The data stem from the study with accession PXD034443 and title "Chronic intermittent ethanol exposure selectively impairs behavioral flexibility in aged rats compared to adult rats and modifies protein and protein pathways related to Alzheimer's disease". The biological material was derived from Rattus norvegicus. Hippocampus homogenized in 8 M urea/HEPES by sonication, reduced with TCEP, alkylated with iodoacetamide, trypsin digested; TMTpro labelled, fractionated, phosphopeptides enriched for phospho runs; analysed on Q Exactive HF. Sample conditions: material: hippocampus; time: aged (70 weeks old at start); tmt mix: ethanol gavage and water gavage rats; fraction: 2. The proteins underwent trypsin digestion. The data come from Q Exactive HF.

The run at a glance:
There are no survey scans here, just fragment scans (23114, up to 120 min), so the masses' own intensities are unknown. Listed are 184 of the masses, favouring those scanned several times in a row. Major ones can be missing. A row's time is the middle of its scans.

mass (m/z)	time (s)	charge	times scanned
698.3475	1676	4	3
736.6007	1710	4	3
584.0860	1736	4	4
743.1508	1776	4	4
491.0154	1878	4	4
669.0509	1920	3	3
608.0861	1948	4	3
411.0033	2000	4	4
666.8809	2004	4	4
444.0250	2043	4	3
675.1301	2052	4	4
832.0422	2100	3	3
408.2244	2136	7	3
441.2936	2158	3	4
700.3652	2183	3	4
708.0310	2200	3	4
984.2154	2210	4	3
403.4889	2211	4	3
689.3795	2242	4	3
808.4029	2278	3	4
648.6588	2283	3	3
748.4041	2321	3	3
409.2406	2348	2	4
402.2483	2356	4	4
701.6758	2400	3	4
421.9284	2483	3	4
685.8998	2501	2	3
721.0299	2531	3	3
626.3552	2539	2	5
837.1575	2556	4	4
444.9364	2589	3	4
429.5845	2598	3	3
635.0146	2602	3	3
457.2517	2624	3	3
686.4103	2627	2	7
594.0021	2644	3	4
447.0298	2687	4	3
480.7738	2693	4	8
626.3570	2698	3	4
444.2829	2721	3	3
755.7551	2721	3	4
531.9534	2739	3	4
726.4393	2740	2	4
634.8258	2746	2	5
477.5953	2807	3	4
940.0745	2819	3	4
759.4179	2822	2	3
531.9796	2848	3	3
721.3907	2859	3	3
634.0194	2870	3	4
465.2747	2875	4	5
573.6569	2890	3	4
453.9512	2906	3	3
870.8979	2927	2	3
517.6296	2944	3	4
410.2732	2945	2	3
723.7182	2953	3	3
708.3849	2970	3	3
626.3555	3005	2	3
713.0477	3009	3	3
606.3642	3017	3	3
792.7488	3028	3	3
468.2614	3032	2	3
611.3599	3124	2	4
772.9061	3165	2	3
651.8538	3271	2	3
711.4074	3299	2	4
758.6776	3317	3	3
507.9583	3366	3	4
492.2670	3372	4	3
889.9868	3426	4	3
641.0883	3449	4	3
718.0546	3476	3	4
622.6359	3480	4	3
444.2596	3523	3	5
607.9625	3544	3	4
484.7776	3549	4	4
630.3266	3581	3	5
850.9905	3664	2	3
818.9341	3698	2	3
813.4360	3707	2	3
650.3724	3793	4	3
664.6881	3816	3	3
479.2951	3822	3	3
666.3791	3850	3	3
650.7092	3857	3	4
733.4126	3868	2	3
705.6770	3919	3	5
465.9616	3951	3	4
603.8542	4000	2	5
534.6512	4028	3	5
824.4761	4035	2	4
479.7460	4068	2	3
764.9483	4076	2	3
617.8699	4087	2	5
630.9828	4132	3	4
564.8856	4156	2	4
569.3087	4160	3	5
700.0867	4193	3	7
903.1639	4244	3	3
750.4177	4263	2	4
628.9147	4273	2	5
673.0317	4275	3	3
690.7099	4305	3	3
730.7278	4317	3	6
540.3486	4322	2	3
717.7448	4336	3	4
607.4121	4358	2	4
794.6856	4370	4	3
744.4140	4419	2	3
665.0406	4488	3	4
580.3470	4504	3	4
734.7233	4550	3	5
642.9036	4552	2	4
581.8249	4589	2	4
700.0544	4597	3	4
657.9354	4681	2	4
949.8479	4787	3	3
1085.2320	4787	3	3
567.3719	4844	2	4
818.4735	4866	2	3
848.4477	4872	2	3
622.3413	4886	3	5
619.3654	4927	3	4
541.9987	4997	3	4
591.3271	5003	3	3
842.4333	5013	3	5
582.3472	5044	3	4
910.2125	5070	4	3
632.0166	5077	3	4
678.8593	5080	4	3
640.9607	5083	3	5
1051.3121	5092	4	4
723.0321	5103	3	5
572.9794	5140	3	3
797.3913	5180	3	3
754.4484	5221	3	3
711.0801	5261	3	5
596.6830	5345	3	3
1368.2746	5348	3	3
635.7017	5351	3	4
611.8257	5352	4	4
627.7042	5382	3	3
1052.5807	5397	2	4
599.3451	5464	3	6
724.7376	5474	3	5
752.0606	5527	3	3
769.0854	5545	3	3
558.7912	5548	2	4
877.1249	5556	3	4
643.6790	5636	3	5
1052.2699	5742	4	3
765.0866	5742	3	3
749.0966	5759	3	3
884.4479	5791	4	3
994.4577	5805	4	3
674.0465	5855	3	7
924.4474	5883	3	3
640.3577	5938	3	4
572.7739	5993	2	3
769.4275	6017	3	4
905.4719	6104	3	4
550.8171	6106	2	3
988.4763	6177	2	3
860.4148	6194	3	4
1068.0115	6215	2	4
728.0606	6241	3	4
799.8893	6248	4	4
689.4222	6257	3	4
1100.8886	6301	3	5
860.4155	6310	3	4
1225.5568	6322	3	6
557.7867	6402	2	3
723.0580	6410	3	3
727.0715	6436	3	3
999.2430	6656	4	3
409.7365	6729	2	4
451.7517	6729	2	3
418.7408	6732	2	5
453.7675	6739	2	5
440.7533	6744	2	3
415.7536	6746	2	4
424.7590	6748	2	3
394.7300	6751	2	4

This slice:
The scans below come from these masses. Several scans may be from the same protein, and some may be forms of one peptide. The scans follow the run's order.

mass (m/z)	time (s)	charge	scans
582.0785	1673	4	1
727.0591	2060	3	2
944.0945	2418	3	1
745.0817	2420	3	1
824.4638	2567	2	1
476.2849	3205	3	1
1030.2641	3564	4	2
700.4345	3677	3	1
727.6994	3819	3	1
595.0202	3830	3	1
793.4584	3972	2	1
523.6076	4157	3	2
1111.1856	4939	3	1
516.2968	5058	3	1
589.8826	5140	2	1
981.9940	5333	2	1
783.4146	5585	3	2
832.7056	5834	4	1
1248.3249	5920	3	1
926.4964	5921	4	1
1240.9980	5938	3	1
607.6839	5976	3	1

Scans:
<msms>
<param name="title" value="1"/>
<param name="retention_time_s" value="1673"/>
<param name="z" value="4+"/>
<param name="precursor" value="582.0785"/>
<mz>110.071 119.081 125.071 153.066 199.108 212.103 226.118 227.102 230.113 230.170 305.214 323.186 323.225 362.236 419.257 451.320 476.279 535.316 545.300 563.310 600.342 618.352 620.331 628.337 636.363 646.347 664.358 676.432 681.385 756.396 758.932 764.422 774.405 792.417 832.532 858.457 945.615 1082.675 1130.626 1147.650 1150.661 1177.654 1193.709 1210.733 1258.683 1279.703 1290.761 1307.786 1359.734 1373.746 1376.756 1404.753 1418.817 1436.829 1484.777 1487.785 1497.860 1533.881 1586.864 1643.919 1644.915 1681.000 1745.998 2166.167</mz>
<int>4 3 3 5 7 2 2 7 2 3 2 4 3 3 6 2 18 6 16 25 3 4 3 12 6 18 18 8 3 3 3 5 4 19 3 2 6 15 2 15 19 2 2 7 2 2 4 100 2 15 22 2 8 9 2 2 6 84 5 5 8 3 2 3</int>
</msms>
Peptide call: [+304.2071]-GGGSTQPEPQHLRPQK[+304.2071]
Match confidence: 99%
Peaks accounted for: 110.071 imm(H); 199.108 int(PE-CO); 212.103 int(TQ-H2O); 226.118 int(QP); 227.102 int(PE); 230.113 int(TQ); 305.214 tag ion; 362.236 b1; 419.257 b2; 451.320 y1; 476.279 b3; 535.316 a4; 545.300 b4-H2O; 563.310 b4; 636.363 a5; 646.347 b5-H2O; 664.358 b5; 676.432 y3; 758.932 y10-NH3 2+; 764.422 a6; 774.405 b6-H2O; 792.417 b6; 832.532 y4; 945.615 y5; 1082.675 y6; 1193.709 y7-NH3; 1210.733 y7; 1290.761 y8-NH3; 1307.786 y8; 1418.817 y9-H2O; 1436.829 y9; 1533.881 y10; 1643.919 y11-H2O; 1644.915 y11-NH3

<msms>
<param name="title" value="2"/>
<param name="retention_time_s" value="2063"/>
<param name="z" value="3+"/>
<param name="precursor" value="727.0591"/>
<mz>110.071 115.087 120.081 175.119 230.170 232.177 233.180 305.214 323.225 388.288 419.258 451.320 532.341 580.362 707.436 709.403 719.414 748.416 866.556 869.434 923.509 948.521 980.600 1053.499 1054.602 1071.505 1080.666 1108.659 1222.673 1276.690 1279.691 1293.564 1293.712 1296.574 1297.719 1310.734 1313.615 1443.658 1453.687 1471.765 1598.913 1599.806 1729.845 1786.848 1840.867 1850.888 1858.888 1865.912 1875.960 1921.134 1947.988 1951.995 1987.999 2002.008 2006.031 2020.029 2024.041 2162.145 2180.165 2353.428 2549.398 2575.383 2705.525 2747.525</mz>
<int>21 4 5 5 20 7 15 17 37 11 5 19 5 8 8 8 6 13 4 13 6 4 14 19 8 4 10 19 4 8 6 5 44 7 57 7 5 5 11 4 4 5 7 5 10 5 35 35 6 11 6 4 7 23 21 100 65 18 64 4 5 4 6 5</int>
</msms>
Peptide call: no peptide assigned

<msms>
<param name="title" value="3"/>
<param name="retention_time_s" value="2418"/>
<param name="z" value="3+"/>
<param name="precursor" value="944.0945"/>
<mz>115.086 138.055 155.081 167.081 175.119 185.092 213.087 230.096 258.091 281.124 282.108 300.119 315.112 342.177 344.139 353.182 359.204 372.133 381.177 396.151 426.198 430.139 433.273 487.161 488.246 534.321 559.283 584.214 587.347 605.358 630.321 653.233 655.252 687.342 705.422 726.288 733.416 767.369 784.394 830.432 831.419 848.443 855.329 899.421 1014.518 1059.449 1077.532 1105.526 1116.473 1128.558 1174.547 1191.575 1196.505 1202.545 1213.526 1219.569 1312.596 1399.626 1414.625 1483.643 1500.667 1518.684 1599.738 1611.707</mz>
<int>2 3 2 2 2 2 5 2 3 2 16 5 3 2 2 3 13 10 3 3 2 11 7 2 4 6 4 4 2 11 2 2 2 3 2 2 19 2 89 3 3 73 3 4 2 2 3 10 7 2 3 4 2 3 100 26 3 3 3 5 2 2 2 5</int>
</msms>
Peptide call: [+304.2071]-QTAQDPC[+57.0215]NPDSVPGC[+57.0215]DPGAAEPSR
Match confidence: 99%
Peaks accounted for: 155.081 int(PG); 167.081 int(PS-H2O); 175.119 y1; 185.092 int(PS); 213.087 int(DP); 230.096 int(PC[+57.0215]-CO); 258.091 int(PC[+57.0215]); 282.108 int(PDS-H2O); 300.119 int(PDS); 315.112 int(PGC[+57.0215]); 342.177 y3-NH3; 359.204 y3; 372.133 int(PC[+57.0215]N); 426.198 int(PGAAE); 430.139 int(PGC[+57.0215]D); 433.273 b1; 487.161 int(DPC[+57.0215]N); 488.246 y4; 534.321 b2; 559.283 y5; 584.214 int(PC[+57.0215]NPD); 587.347 b3-H2O; 605.358 b3; 630.321 y6; 687.342 y7; 705.422 a4; 733.416 b4; 767.369 y8-NH3; 784.394 y8; 830.432 b5-H2O; 831.419 b5-NH3; 848.443 b5; 899.421 y9; 1059.449 y10; 1077.532 a7; 1105.526 b7; 1116.473 y11; 1191.575 a8; 1196.505 y12-NH3; 1202.545 b8-NH3; 1213.526 y12; 1219.569 b8; 1312.596 y13; 1399.626 y14; 1414.625 b10-NH3; 1500.667 b11-H2O; 1518.684 b11; 1599.738 b12-H2O; 1611.707 y16

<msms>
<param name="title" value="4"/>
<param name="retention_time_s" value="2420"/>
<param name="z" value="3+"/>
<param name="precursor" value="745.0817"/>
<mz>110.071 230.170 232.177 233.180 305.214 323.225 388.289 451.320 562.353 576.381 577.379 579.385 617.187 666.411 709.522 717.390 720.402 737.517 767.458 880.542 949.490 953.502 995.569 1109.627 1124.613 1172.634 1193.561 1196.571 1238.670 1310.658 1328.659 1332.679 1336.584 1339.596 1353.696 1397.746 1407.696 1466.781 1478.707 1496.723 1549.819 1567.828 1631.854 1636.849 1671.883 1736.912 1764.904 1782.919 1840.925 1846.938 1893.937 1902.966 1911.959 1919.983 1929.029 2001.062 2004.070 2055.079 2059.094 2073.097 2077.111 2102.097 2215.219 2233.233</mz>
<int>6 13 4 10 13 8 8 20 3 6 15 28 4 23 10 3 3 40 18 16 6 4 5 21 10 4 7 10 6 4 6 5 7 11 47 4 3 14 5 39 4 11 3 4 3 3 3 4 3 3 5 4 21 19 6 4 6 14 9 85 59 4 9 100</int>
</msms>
Peptide call: [+304.2071]-K[+304.2071]PC[+57.0215]DEDLTSQK[+304.2071]
Match confidence: 99%
Peaks accounted for: 305.214 tag ion; 451.320 y1; 562.353 y2-NH3; 617.187 int(PC[+57.0215]DED); 666.411 y3; 709.522 a1; 737.517 b1; 767.458 y4; 880.542 y5; 995.569 y6; 1109.627 b4; 1124.613 y7; 1238.670 b5; 1353.696 b6; 1466.781 b7; 1478.707 y10-H2O; 1496.723 y10; 1549.819 b8-H2O; 1567.828 b8; 1636.849 b9-H2O; 1764.904 b10-H2O; 1782.919 b10; 2233.233 precursor

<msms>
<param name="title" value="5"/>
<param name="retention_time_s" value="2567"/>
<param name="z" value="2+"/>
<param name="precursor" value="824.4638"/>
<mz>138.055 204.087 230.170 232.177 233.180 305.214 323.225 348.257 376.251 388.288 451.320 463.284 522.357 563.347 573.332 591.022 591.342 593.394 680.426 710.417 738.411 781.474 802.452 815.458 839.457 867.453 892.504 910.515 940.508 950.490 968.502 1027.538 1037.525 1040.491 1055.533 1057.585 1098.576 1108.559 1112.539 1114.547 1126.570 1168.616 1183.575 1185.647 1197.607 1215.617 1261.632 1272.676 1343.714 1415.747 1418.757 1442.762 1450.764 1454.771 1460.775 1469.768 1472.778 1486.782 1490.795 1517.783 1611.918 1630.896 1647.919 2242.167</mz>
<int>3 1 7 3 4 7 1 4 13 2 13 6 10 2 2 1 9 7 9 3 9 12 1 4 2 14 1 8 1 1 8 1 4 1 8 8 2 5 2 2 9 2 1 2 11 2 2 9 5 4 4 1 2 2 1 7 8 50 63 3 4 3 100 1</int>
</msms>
Peptide call: [+304.2071]-ASQFETSAAK[+304.2071]
Match confidence: 99%
Peaks accounted for: 305.214 tag ion; 348.257 a1; 376.251 b1; 451.320 y1; 463.284 b2; 522.357 y2; 563.347 a3; 573.332 b3-H2O; 591.342 b3; 593.394 y3; 680.426 y4; 710.417 a4; 738.411 b4; 781.474 y5; 815.458 precursor-H2O 2+; 839.457 a5; 867.453 b5; 892.504 y6-H2O; 910.515 y6; 940.508 a6; 950.490 b6-H2O; 968.502 b6; 1027.538 a7; 1037.525 b7-H2O; 1055.533 b7; 1057.585 y7; 1098.576 a8; 1108.559 b8-H2O; 1126.570 b8; 1168.616 y8-NH3; 1185.647 y8; 1197.607 b9; 1272.676 y9; 1647.919 precursor

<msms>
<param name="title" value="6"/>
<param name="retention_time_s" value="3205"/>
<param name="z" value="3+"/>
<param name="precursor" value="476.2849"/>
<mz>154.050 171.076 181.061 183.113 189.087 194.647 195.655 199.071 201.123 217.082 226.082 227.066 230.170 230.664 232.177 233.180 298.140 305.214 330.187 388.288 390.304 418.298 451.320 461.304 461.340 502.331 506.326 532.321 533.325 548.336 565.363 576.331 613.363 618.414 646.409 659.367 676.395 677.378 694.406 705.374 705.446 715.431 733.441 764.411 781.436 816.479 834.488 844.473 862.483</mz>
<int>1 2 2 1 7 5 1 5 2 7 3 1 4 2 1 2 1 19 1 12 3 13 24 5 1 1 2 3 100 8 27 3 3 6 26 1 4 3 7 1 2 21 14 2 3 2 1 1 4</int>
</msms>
Peptide call: [+304.2071]-LDLSENK[+304.2071]
Match confidence: 65%
Also possible: [+304.2071]-LDISENK[+304.2071] - 35%
Peaks accounted for under the best match: 183.113 int(LS-H2O); 189.087 int(SE-CO); 199.071 int(SE-H2O); 201.123 int(LS); 217.082 int(SE); 305.214 tag ion; 390.304 a1; 418.298 b1; 451.320 y1; 533.325 b2; 548.336 y2-NH3; 565.363 y2; 618.414 a3; 646.409 b3; 676.395 y3-H2O; 677.378 y3-NH3; 694.406 y3; 705.446 a4; 715.431 b4-H2O; 733.441 b4; 764.411 y4-NH3; 781.436 y4; 834.488 a5; 844.473 b5-H2O; 862.483 b5

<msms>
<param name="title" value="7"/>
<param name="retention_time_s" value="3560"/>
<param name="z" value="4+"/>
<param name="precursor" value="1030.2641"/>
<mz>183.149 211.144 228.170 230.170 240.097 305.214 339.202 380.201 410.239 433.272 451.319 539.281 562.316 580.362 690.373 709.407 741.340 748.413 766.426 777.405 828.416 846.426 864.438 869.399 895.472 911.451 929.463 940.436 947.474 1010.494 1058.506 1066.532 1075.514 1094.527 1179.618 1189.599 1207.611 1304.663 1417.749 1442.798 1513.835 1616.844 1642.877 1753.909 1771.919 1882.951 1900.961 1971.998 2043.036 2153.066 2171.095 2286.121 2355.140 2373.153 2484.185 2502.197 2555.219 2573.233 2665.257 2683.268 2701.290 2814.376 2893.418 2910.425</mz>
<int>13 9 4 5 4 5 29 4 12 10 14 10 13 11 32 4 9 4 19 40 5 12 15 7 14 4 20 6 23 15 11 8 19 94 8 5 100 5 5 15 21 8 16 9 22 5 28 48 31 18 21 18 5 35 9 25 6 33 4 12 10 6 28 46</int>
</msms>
Peptide call: [+304.2071]-QEQSSTEIPLQAESDQAAEEEAK[+304.2071]DEGEEK[+304.2071]
Match confidence: 99%
Peaks accounted for: 183.149 int(IP-CO); 211.144 int(IP); 305.214 tag ion; 339.202 int(PLQ); 410.239 int(PLQA); 433.272 b1; 451.319 y1; 539.281 int(PLQAE); 562.316 b2; 580.362 y2; 690.373 b3; 709.407 y3; 748.413 y4-H2O; 766.426 y4; 777.405 b4; 846.426 b5-H2O; 864.438 b5; 895.472 y5; 947.474 b6-H2O; 1010.494 y6; 1066.532 a7; 1094.527 b7; 1179.618 a8; 1189.599 b8-H2O; 1207.611 b8; 1304.663 b9; 1417.749 b10; 1442.798 y7; 1513.835 y8; 1616.844 b12; 1642.877 y9; 1753.909 y10-H2O; 1771.919 y10; 1882.951 y11-H2O; 1900.961 y11; 1971.998 y12; 2043.036 y13; 2153.066 y14-H2O; 2171.095 y14; 2286.121 y15; 2355.140 y16-H2O; 2373.153 y16; 2484.185 y17-H2O; 2502.197 y17; 2555.219 y18-H2O; 2573.233 y18; 2683.268 y19-H2O; 2701.290 y19; 2814.376 y20; 2893.418 y21-H2O

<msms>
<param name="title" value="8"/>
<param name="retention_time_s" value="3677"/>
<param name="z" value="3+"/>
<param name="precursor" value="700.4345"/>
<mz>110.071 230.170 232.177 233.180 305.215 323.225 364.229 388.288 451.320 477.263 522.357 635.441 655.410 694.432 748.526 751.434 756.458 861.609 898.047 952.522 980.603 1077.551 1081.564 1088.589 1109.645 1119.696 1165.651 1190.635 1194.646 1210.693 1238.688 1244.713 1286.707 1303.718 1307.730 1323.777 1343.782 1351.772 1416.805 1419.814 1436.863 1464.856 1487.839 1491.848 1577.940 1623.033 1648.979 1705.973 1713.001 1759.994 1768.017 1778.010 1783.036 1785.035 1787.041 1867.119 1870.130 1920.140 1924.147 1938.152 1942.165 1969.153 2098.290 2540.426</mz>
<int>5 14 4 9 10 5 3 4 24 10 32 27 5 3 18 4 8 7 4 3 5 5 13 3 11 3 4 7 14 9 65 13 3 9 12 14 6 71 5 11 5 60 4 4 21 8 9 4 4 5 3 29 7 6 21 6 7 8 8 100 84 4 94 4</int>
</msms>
Peptide call: [+304.2071]-GDK[+304.2071]AEEIIIAK[+304.2071]
Match confidence: 99%
Peaks accounted for: 305.215 tag ion; 451.320 y1; 477.263 b2; 522.357 y2; 635.441 y3; 694.432 precursor-H2O 3+; 748.526 y4; 861.609 y5; 980.603 b4; 1109.645 b5; 1119.696 y7; 1210.693 a6; 1238.688 b6; 1323.777 a7; 1351.772 b7; 1436.863 a8; 1464.856 b8; 1577.940 b9; 1623.033 y9; 1648.979 b10

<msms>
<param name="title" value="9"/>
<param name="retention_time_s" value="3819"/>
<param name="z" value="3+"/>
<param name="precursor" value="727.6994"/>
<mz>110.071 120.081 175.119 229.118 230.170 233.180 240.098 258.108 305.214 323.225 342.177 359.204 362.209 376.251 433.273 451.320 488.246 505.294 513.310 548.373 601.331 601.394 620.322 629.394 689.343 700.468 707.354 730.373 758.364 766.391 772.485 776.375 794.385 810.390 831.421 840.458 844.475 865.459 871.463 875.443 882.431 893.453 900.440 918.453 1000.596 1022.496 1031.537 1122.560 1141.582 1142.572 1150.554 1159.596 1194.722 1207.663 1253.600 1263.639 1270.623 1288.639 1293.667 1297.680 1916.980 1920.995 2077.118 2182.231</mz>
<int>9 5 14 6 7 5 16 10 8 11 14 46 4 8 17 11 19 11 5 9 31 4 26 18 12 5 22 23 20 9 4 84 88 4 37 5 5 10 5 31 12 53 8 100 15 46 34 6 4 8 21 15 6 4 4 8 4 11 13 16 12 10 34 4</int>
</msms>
Peptide call: [+304.2071]-AEDSSVEQLSTEIEPSR
Match confidence: 99%
Peaks accounted for: 175.119 y1; 229.118 int(VE); 240.098 int(EQ-H2O); 258.108 int(EQ); 305.214 tag ion; 342.177 y3-NH3; 359.204 y3; 376.251 b1; 488.246 y4; 505.294 b2; 601.331 y5; 620.322 b3; 689.343 b4-H2O; 707.354 b4; 730.373 y6; 766.391 a5; 776.375 b5-H2O; 794.385 b5; 831.421 y7; 865.459 a6; 875.443 b6-H2O; 893.453 b6; 900.440 y8-H2O; 918.453 y8; 1022.496 b7; 1031.537 y9; 1122.560 a8; 1141.582 y10-H2O; 1142.572 y10-NH3; 1150.554 b8; 1159.596 y10; 1263.639 b9; 1270.623 y11-H2O; 1288.639 y11

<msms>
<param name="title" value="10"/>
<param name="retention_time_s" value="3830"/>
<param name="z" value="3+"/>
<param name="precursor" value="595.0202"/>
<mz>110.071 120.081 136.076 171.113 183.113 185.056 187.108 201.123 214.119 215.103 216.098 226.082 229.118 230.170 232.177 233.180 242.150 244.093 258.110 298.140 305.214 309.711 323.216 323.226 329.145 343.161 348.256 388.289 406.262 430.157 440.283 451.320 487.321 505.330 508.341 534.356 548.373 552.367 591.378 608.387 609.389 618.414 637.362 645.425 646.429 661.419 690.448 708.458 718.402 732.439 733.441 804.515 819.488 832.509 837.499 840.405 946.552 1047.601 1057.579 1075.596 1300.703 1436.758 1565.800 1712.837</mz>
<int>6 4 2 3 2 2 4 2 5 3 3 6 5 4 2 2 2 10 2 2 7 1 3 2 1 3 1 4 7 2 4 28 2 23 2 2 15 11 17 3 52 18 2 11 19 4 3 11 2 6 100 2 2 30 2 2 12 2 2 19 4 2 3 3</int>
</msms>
Peptide call: [+304.2071]-TVLDVNEVGTK[+304.2071]
Match confidence: 99%
Peaks accounted for: 187.108 int(DV-CO); 201.123 int(LD-CO); 214.119 int(VN); 215.103 int(DV); 216.098 int(NE-CO); 226.082 int(NE-H2O); 229.118 int(LD); 244.093 int(NE); 305.214 tag ion; 329.145 int(DVN); 343.161 int(VNE); 406.262 b1; 451.320 y1; 487.321 b2-H2O; 505.330 b2; 534.356 y2-H2O; 552.367 y2; 591.378 y3-H2O; 609.389 y3; 618.414 b3; 690.448 y4-H2O; 708.458 y4; 733.441 b4; 804.515 a5; 819.488 y5-H2O; 832.509 b5; 837.499 y5; 946.552 b6; 1047.601 a7; 1057.579 b7-H2O; 1075.596 b7

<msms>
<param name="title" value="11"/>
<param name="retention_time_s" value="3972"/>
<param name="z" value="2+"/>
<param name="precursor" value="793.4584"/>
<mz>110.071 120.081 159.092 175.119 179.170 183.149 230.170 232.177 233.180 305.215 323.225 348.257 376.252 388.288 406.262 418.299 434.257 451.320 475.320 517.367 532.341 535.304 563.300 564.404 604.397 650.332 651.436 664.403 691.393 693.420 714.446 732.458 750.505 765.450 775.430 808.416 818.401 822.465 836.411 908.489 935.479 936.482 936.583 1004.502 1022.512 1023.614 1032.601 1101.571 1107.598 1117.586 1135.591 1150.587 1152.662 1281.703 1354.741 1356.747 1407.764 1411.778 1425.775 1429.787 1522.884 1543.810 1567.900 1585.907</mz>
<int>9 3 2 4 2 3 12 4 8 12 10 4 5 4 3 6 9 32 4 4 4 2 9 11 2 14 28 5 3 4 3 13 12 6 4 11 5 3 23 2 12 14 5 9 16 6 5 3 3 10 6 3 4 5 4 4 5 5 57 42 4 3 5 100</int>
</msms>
Peptide call: [+304.2071]-EESWVSIK[+304.2071]
Match confidence: 99%
Peaks accounted for: 159.092 imm(W); 305.215 tag ion; 406.262 a1; 434.257 b1; 451.320 y1; 535.304 a2; 563.300 b2; 564.404 y2; 650.332 b3; 651.436 y3; 750.505 y4; 808.416 a4; 818.401 b4-H2O; 836.411 b4; 935.479 b5; 936.482 b5 isotope; 936.583 y5; 1004.502 b6-H2O; 1022.512 b6; 1023.614 y6; 1107.598 a7; 1117.586 b7-H2O; 1135.591 b7; 1152.662 y7; 1585.907 precursor

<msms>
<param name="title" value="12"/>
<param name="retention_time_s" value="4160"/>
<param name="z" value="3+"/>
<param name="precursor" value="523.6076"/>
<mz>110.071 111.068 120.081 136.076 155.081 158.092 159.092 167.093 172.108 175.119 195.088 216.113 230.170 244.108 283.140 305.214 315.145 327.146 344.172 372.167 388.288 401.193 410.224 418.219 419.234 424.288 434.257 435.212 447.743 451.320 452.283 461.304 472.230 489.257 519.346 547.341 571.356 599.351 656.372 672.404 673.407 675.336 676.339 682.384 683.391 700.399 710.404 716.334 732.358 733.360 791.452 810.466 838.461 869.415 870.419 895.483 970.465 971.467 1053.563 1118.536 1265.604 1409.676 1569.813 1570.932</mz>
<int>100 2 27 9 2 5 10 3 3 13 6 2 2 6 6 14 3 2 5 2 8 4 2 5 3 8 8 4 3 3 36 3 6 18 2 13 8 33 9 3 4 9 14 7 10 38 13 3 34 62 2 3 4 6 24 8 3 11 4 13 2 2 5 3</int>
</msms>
Peptide call: [+304.2071]-FFTHGWAGWR
Match confidence: 99%
Peaks accounted for: 110.071 imm(H); 120.081 imm(F); 158.092 y1-NH3; 159.092 imm(W); 167.093 int(HG-CO); 175.119 y1; 195.088 int(HG); 216.113 int(GW-CO); 244.108 int(GW); 305.214 tag ion; 315.145 int(GWA); 344.172 y2-NH3; 372.167 int(GWAG); 401.193 y3-NH3; 410.224 b4-H2O 2+; 418.219 y3; 419.234 b4 2+; 424.288 a1; 435.212 y7 2+; 447.743 b5 2+; 452.283 b1; 472.230 y4-NH3; 489.257 y4; 571.356 a2; 599.351 b2; 672.404 a3; 675.336 y5; 682.384 b3-H2O; 700.399 b3; 732.358 y6; 869.415 y7; 970.465 y8

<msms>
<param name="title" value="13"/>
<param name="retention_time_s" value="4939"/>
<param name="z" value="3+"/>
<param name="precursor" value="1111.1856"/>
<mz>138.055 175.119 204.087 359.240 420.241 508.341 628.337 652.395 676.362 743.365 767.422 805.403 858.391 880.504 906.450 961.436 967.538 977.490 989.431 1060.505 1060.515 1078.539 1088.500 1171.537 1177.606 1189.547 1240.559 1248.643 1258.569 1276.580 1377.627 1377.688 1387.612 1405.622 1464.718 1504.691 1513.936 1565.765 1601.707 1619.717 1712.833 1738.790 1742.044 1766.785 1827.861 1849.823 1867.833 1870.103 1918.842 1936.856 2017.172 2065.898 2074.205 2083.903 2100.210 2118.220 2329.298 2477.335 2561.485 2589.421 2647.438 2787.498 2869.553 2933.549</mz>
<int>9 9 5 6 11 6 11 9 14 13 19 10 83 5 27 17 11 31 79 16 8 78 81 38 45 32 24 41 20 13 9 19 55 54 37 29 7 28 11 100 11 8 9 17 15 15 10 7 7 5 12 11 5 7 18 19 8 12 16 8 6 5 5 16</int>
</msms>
Peptide call: [+304.2071]-DAHDDMVTSEVDFTSEAVTATETSEALR
Match confidence: 99%
Peaks accounted for: 175.119 y1; 359.240 y3; 420.241 b1; 628.337 b3; 676.362 y6; 743.365 b4; 805.403 y7; 858.391 b5; 906.450 y8; 961.436 a6; 977.490 y9; 989.431 b6; 1060.505 a7; 1078.539 y10; 1088.500 b7; 1171.537 b8-H2O; 1177.606 y11; 1189.547 b8; 1248.643 y12; 1258.569 b9-H2O; 1276.580 b9; 1377.627 a10; 1377.688 y13; 1387.612 b10-H2O; 1405.622 b10; 1464.718 y14; 1504.691 b11; 1565.765 y15; 1601.707 b12-H2O; 1619.717 b12; 1712.833 y16; 1738.790 a13; 1766.785 b13; 1827.861 y17; 1849.823 b14-H2O; 1867.833 b14; 1936.856 b15-H2O; 2065.898 b16-H2O; 2083.903 b16

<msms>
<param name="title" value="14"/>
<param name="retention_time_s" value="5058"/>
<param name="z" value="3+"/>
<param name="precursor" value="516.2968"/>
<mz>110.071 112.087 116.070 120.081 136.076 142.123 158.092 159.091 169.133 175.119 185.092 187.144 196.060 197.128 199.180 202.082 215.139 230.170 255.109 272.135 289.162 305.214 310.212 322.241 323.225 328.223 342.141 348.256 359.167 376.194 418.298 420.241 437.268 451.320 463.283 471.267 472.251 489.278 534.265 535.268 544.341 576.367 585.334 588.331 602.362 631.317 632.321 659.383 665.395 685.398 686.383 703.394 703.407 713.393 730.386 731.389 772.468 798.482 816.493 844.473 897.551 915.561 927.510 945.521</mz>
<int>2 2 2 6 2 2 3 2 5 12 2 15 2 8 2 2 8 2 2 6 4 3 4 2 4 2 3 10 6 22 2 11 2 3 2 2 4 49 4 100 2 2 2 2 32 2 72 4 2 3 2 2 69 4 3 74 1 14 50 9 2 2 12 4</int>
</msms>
Peptide call: [+304.2071]-DDPVLTLLSNR
Match confidence: 99%
Peaks accounted for: 112.087 imm(R-NH3); 158.092 y1-NH3; 169.133 int(PV-CO); 175.119 y1; 187.144 int(LT-CO); 197.128 int(PV); 202.082 int(SN); 215.139 int(LT); 272.135 y2-NH3; 289.162 y2; 305.214 tag ion; 310.212 int(PVL); 328.223 int(LTL); 359.167 y3-NH3; 376.194 y3; 420.241 b1; 471.267 y4-H2O; 472.251 y4-NH3; 489.278 y4; 535.268 b2; 585.334 y5-NH3; 602.362 y5; 632.321 b3; 685.398 y6-H2O; 686.383 y6-NH3; 703.394 a4; 703.407 y6; 731.389 b4; 798.482 y7-H2O; 816.493 y7; 844.473 b5; 897.551 y8-H2O; 915.561 y8; 927.510 b6-H2O; 945.521 b6

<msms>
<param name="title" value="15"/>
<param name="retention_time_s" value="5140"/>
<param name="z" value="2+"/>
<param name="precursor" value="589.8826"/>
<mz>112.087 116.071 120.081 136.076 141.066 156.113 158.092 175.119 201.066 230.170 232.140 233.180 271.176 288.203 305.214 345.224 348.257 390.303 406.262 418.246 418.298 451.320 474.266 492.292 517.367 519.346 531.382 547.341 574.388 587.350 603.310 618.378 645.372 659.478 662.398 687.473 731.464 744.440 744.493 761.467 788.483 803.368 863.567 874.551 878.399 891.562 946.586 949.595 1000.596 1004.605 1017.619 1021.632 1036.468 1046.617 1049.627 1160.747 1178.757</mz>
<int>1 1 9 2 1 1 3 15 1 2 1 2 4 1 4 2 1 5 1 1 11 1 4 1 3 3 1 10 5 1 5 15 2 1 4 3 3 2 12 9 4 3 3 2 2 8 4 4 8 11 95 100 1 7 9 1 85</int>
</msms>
Peptide call: [+304.2071]-IVGLGFLR
Match confidence: 99%
Peaks accounted for: 112.087 imm(R-NH3); 120.081 imm(F); 158.092 y1-NH3; 175.119 y1; 271.176 y2-NH3; 288.203 y2; 305.214 tag ion; 390.303 a1; 418.246 y3-NH3; 418.298 b1; 492.292 y4; 517.367 b2; 574.388 b3; 645.372 y6-NH3; 659.478 a4; 662.398 y6; 687.473 b4; 744.440 y7-NH3; 744.493 b5; 761.467 y7; 863.567 a6; 891.562 b6; 1178.757 precursor

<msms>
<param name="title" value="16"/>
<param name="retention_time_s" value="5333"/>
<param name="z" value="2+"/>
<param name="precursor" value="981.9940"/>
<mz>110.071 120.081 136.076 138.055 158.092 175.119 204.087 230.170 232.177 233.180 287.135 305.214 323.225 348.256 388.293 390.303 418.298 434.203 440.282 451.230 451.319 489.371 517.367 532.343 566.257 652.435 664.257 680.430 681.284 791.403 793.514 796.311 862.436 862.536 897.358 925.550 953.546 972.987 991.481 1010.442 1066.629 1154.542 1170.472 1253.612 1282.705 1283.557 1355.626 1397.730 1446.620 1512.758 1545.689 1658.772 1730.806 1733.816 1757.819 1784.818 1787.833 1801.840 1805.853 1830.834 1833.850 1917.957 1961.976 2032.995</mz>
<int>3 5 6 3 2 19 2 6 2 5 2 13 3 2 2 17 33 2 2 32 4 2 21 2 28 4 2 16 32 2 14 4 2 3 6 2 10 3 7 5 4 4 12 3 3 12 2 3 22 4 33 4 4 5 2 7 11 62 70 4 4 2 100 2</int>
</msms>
Peptide call: [+304.2071]-IVYLC[+57.0215]ITDDDFER
Match confidence: 99%
Peaks accounted for: 120.081 imm(F); 136.076 imm(Y); 158.092 y1-NH3; 175.119 y1; 287.135 y2-NH3; 305.214 tag ion; 390.303 a1; 418.298 b1; 434.203 y3-NH3; 451.230 y3; 489.371 a2; 517.367 b2; 566.257 y4; 652.435 a3; 664.257 y5-NH3; 680.430 b3; 681.284 y5; 793.514 b4; 796.311 y6; 897.358 y7; 925.550 a5; 953.546 b5; 972.987 precursor-H2O 2+; 1010.442 y8; 1066.629 b6; 1170.472 y9; 1282.705 b8; 1283.557 y10; 1397.730 b9; 1446.620 y11; 1512.758 b10; 1545.689 y12

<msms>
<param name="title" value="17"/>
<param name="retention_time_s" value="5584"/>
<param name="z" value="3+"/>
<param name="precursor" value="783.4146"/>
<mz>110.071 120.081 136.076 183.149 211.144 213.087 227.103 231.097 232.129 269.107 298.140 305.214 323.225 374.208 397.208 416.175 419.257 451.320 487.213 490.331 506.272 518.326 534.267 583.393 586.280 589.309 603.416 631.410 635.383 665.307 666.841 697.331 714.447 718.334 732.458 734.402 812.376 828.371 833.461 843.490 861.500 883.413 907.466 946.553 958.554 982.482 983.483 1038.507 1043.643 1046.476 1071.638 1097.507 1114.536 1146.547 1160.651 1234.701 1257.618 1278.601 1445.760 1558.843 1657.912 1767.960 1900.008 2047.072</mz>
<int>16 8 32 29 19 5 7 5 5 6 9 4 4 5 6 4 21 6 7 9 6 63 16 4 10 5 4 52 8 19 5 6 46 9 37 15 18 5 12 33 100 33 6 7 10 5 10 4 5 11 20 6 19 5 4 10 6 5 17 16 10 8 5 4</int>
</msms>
Peptide call: [+304.2071]-NVITEPIYPEAVHMFAVN
Match confidence: 99%
Peaks accounted for: 110.071 imm(H); 120.081 imm(F); 136.076 imm(Y); 183.149 int(PI-CO); 211.144 int(PI); 213.087 int(TE-H2O); 227.103 int(EP); 231.097 int(TE); 232.129 y2; 269.107 int(HM); 298.140 int(PEA); 305.214 tag ion; 374.208 int(PIY); 397.208 int(PEAV); 416.175 int(HMF); 419.257 b1; 487.213 int(HMFA); 490.331 a2; 518.326 b2; 534.267 int(PEAVH); 603.416 a3; 631.410 b3; 665.307 int(PEAVHM); 714.447 b4-H2O; 718.334 y6; 732.458 b4; 843.490 b5-H2O; 861.500 b5; 958.554 b6; 1043.643 a7; 1071.638 b7; 1097.507 y10-NH3; 1114.536 y10; 1234.701 b8; 1767.960 b13

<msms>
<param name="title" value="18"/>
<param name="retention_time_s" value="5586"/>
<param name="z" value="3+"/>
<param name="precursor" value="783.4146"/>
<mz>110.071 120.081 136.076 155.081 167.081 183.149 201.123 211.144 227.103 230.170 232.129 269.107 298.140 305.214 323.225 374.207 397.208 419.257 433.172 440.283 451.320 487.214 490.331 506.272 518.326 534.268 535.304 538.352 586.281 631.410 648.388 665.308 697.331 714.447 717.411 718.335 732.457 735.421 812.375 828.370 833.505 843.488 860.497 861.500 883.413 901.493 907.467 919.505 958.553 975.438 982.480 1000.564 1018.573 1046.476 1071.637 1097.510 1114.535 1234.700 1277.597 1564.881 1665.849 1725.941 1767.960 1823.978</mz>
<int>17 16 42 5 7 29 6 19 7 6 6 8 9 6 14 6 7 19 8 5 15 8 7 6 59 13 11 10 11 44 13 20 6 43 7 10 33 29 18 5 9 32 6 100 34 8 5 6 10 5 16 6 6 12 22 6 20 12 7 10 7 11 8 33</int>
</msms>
Same precursor as scan 17 and at about the same time. The peaks in common include that scan's b5, b6, b7, b8, b13, y2, y6 and y10.
Peptide call: [+304.2071]-NVITEPIYPEAVHMFAVN
Match confidence: 99%
Peaks accounted for: 110.071 imm(H); 120.081 imm(F); 136.076 imm(Y); 183.149 int(PI-CO); 211.144 int(PI); 227.103 int(EP); 232.129 y2; 269.107 int(HM); 298.140 int(PEA); 305.214 tag ion; 374.207 int(PIY); 397.208 int(PEAV); 419.257 b1; 487.214 int(HMFA); 490.331 a2; 518.326 b2; 534.268 int(PEAVH); 631.410 b3; 665.308 int(PEAVHM); 714.447 b4-H2O; 718.335 y6; 732.457 b4; 833.505 a5; 843.488 b5-H2O; 861.500 b5; 958.553 b6; 1071.637 b7; 1097.510 y10-NH3; 1114.535 y10; 1234.700 b8; 1277.597 y11; 1767.960 b13

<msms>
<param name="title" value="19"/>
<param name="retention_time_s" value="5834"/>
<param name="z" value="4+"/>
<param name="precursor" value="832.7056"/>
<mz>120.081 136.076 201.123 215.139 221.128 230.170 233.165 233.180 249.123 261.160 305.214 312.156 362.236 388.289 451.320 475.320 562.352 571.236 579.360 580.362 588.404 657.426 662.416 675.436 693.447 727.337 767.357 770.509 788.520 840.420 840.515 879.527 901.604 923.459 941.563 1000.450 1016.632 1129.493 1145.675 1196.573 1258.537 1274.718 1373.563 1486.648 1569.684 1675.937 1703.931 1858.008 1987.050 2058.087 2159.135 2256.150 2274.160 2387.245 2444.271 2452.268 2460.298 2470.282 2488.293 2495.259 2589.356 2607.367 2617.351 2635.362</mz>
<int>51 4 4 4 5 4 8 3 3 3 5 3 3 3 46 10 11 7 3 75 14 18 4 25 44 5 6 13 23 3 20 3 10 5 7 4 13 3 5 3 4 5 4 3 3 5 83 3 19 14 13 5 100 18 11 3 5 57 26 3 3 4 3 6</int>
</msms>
Peptide call: [+304.2071]-GIISILDEEC[+57.0215]LRPGEATDLTFLEK[+304.2071]
Match confidence: 99%
Peaks accounted for: 120.081 imm(F); 201.123 int(IS); 215.139 int(LT); 221.128 int(TF-CO); 233.165 int(FL-CO); 249.123 int(TF); 261.160 int(FL); 305.214 tag ion; 362.236 b1; 451.320 y1; 475.320 b2; 562.352 y2-H2O; 571.236 int(PGEATD); 580.362 y2; 588.404 b3; 657.426 b4-H2O; 675.436 b4; 693.447 y3; 770.509 b5-H2O; 788.520 b5; 840.515 y4; 901.604 b6; 941.563 y5; 1016.632 b7; 1145.675 b8; 1274.718 b9; 1675.937 a12; 1703.931 b12; 1858.008 b14; 1987.050 b15; 2058.087 b16; 2159.135 b17; 2256.150 b18-H2O; 2274.160 b18; 2387.245 b19; 2460.298 a20; 2470.282 b20-H2O; 2488.293 b20; 2607.367 a21; 2617.351 b21-H2O; 2635.362 b21

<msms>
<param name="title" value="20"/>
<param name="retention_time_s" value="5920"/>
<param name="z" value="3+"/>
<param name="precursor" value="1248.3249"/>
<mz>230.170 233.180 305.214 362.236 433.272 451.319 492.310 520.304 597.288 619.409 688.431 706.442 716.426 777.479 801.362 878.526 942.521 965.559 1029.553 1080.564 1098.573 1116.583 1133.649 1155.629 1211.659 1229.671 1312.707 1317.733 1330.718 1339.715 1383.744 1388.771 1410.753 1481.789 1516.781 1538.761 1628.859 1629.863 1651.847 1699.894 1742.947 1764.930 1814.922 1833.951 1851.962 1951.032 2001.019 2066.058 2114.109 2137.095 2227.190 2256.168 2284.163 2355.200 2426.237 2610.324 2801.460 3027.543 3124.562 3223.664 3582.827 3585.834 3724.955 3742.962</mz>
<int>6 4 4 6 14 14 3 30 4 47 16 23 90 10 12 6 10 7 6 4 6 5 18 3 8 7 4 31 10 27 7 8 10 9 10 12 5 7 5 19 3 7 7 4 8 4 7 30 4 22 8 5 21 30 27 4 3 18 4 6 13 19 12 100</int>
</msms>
Peptide call: [+304.2071]-GASPVPESSLTADLLSVDAFAAPSPASTASPAK[+304.2071] with a sodium ion in place of a proton (+21.982 Da); the site is not settled
Match confidence: 90%
Peaks accounted for: 305.214 tag ion; 362.236 b1; 433.272 b2; 451.319 y1; 492.310 a3; 520.304 b3; 597.288 int(PVPESS); 619.409 y3; 688.431 y4-H2O; 706.442 y4; 716.426 b5; 777.479 y5; 878.526 y6; 942.521 b7; 965.559 y7; 1029.553 b8; 1098.573 b9-H2O; 1116.583 b9; 1133.649 y9; 1211.659 b10-H2O; 1229.671 b10; 1312.707 b11-H2O; 1317.733 y11; 1330.718 b11; 1383.744 b12-H2O; 1388.771 y12; 1516.781 b13; 1629.863 b14; 1742.947 b15; 1814.922 y16; 2001.019 y18; 2066.058 b18; 2114.109 y19; 2137.095 b19; 2227.190 y20; 2256.168 a20; 2284.163 b20; 2355.200 b21; 2426.237 b22; 2610.324 b24; 2801.460 y26; 3027.543 y28; 3124.562 b30; 3223.664 y30; 3742.962 precursor

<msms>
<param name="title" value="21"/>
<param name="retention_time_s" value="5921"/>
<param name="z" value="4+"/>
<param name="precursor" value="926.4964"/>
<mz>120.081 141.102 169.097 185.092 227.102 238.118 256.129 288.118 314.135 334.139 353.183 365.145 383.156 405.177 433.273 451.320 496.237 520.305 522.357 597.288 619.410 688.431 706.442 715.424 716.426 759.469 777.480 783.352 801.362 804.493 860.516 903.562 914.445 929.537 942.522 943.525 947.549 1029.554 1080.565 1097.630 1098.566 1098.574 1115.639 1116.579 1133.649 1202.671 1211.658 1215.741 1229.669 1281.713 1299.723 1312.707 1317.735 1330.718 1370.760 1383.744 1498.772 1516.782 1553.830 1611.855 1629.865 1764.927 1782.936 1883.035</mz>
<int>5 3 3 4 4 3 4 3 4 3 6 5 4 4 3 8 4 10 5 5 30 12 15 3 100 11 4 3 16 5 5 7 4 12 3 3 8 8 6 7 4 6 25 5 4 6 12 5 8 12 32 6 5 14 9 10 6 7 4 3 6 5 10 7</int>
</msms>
Peptide call: no confident match

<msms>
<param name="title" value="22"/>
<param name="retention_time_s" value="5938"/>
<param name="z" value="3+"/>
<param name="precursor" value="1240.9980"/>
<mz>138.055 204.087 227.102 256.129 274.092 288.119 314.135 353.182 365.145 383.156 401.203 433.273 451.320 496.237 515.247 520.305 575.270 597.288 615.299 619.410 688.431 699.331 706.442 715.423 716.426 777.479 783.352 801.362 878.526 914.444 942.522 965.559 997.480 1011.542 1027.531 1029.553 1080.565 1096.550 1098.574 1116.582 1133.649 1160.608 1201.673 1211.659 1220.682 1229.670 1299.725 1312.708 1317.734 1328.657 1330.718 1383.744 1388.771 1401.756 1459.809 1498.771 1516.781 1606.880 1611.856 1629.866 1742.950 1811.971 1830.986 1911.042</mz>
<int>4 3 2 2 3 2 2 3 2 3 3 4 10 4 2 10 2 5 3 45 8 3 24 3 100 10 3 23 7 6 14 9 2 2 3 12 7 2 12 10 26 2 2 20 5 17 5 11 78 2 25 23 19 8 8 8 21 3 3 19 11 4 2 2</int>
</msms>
Compared with scan 20, the neutral mass is about 21.98 Da lighter. Shared peaks include that scan's y3, y4, y5, y6, y7, y9, y11 and y12.
Peptide call: [+304.2071]-GASPVPESSLTADLLSVDAFAAPSPASTASPAK[+304.2071]
Match confidence: 99%
Peaks accounted for: 227.102 int(PE); 256.129 int(ASP); 288.119 int(TAD); 314.135 int(PES); 353.182 int(APSP); 401.203 int(LTAD); 433.273 b2; 451.320 y1; 515.247 int(PASTAS); 520.305 b3; 597.288 int(PVPESS); 615.299 int(PESSLT); 619.410 y3; 688.431 y4-H2O; 706.442 y4; 716.426 b5; 777.479 y5; 878.526 y6; 942.522 b7; 965.559 y7; 1011.542 b8-H2O; 1029.553 b8; 1098.574 b9-H2O; 1116.582 b9; 1133.649 y9; 1201.673 a10; 1211.659 b10-H2O; 1220.682 y10; 1229.670 b10; 1299.725 y11-H2O; 1312.708 b11-H2O; 1317.734 y11; 1330.718 b11; 1383.744 b12-H2O; 1388.771 y12; 1401.756 b12; 1459.809 y13; 1498.771 b13-H2O; 1516.781 b13; 1606.880 y14; 1611.856 b14-H2O; 1629.866 b14; 1742.950 b15; 1811.971 b16-H2O; 1911.042 b17-H2O

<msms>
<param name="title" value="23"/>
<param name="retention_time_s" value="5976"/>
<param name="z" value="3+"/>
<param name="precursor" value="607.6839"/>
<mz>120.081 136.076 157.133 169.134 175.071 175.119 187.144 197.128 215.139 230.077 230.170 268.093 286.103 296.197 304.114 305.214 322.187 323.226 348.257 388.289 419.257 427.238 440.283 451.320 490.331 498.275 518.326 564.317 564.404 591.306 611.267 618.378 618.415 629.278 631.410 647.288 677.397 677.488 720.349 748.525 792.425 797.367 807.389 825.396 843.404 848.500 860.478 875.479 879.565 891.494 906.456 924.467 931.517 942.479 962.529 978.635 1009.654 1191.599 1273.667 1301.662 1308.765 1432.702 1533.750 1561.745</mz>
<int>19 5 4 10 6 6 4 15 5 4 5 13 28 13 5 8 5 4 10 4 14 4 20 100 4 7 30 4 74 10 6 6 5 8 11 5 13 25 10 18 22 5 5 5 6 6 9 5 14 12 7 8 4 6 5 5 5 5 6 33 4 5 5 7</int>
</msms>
Peptide call: DSTLTEPVVMALLK[+304.2071]
Match confidence: 99%
Peaks accounted for: 169.134 int(PV-CO); 175.071 a2; 187.144 int(TL-CO); 197.128 int(PV); 215.139 int(TL); 286.103 b3-H2O; 296.197 int(PVV); 304.114 b3; 305.214 tag ion; 427.238 int(PVVM); 440.283 y5 2+; 451.320 y1; 498.275 int(PVVMA); 564.404 y2; 629.278 b6-H2O; 647.288 b6; 677.488 y3; 748.525 y4; 825.396 b8-H2O; 843.404 b8; 879.565 y5; 924.467 b9-H2O; 942.479 b9; 978.635 y6

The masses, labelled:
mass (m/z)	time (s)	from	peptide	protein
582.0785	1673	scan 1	[+304.2071]-GGGSTQPEPQHLRPQK[+304.2071]	Kif1c
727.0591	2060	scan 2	unknown	-
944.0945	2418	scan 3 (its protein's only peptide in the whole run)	[+304.2071]-QTAQDPC[+57.0215]NPDSVPGC[+57.0215]DPGAAEPSR	Nsun2 (rests on one peptide)
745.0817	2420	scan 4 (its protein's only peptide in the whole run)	[+304.2071]-K[+304.2071]PC[+57.0215]DEDLTSQK[+304.2071]	Dlg5 (rests on one peptide)
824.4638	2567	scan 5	[+304.2071]-ASQFETSAAK[+304.2071]	Vamp2 (or a close relative)
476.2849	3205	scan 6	[+304.2071]-LDLSENK[+304.2071] (I or L uncertain)	Tbce
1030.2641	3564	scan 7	[+304.2071]-QEQSSTEIPLQAESDQAAEEEAK[+304.2071]DEGEEK[+304.2071]	Akap12
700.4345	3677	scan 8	[+304.2071]-GDK[+304.2071]AEEIIIAK[+304.2071]	Tbce
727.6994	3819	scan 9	[+304.2071]-AEDSSVEQLSTEIEPSR	Akap12
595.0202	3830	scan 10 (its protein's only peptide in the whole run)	[+304.2071]-TVLDVNEVGTK[+304.2071]	Serpina4 (rests on one peptide)
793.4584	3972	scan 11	[+304.2071]-EESWVSIK[+304.2071]	Akap12
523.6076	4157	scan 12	[+304.2071]-FFTHGWAGWR	Akap12
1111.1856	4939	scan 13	[+304.2071]-DAHDDMVTSEVDFTSEAVTATETSEALR	Akap12
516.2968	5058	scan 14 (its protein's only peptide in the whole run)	[+304.2071]-DDPVLTLLSNR	Cnnm1 (rests on one peptide)
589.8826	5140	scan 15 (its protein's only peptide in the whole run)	[+304.2071]-IVGLGFLR	Gpr155 (rests on one peptide)
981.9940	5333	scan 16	[+304.2071]-IVYLC[+57.0215]ITDDDFER	Vamp7
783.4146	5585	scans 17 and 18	[+304.2071]-NVITEPIYPEAVHMFAVN	Ppp2r5c
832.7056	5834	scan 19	[+304.2071]-GIISILDEEC[+57.0215]LRPGEATDLTFLEK[+304.2071]	Myo1c
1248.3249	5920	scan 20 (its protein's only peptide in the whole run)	[+304.2071]-GASPVPESSLTADLLSVDAFAAPSPASTASPAK[+304.2071] with a sodium ion in place of a proton (+21.982 Da) (unlocalised)	Snap91 (or a close relative) (rests on one peptide)
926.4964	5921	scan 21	unknown	-
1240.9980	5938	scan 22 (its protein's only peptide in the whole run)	[+304.2071]-GASPVPESSLTADLLSVDAFAAPSPASTASPAK[+304.2071]	Snap91 (or a close relative) (rests on one peptide)
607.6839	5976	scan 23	DSTLTEPVVMALLK[+304.2071]	Ppp2r5c

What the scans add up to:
- Scans 6 and 8: 2 peptides of Tubulin-specific chaperone E (Tbce, Q5FVQ9). These scans cover residues 184-190 and 348-358 of its 524 residues.
- Scans 7, 9, 11, 12 and 13: 5 peptides of A-kinase anchor protein 12 (Akap12, Q5QD51). These scans cover residues 232-260, 287-296, 767-791 and 938-965 of its 1687 residues.
- Scans 17, 18 and 23: 2 peptides of Serine/threonine-protein phosphatase 2A 56 kDa regulatory subunit (Ppp2r5c, A0A8I6A0C3). These scans cover residues 85-102 and 278-291 of its 524 residues.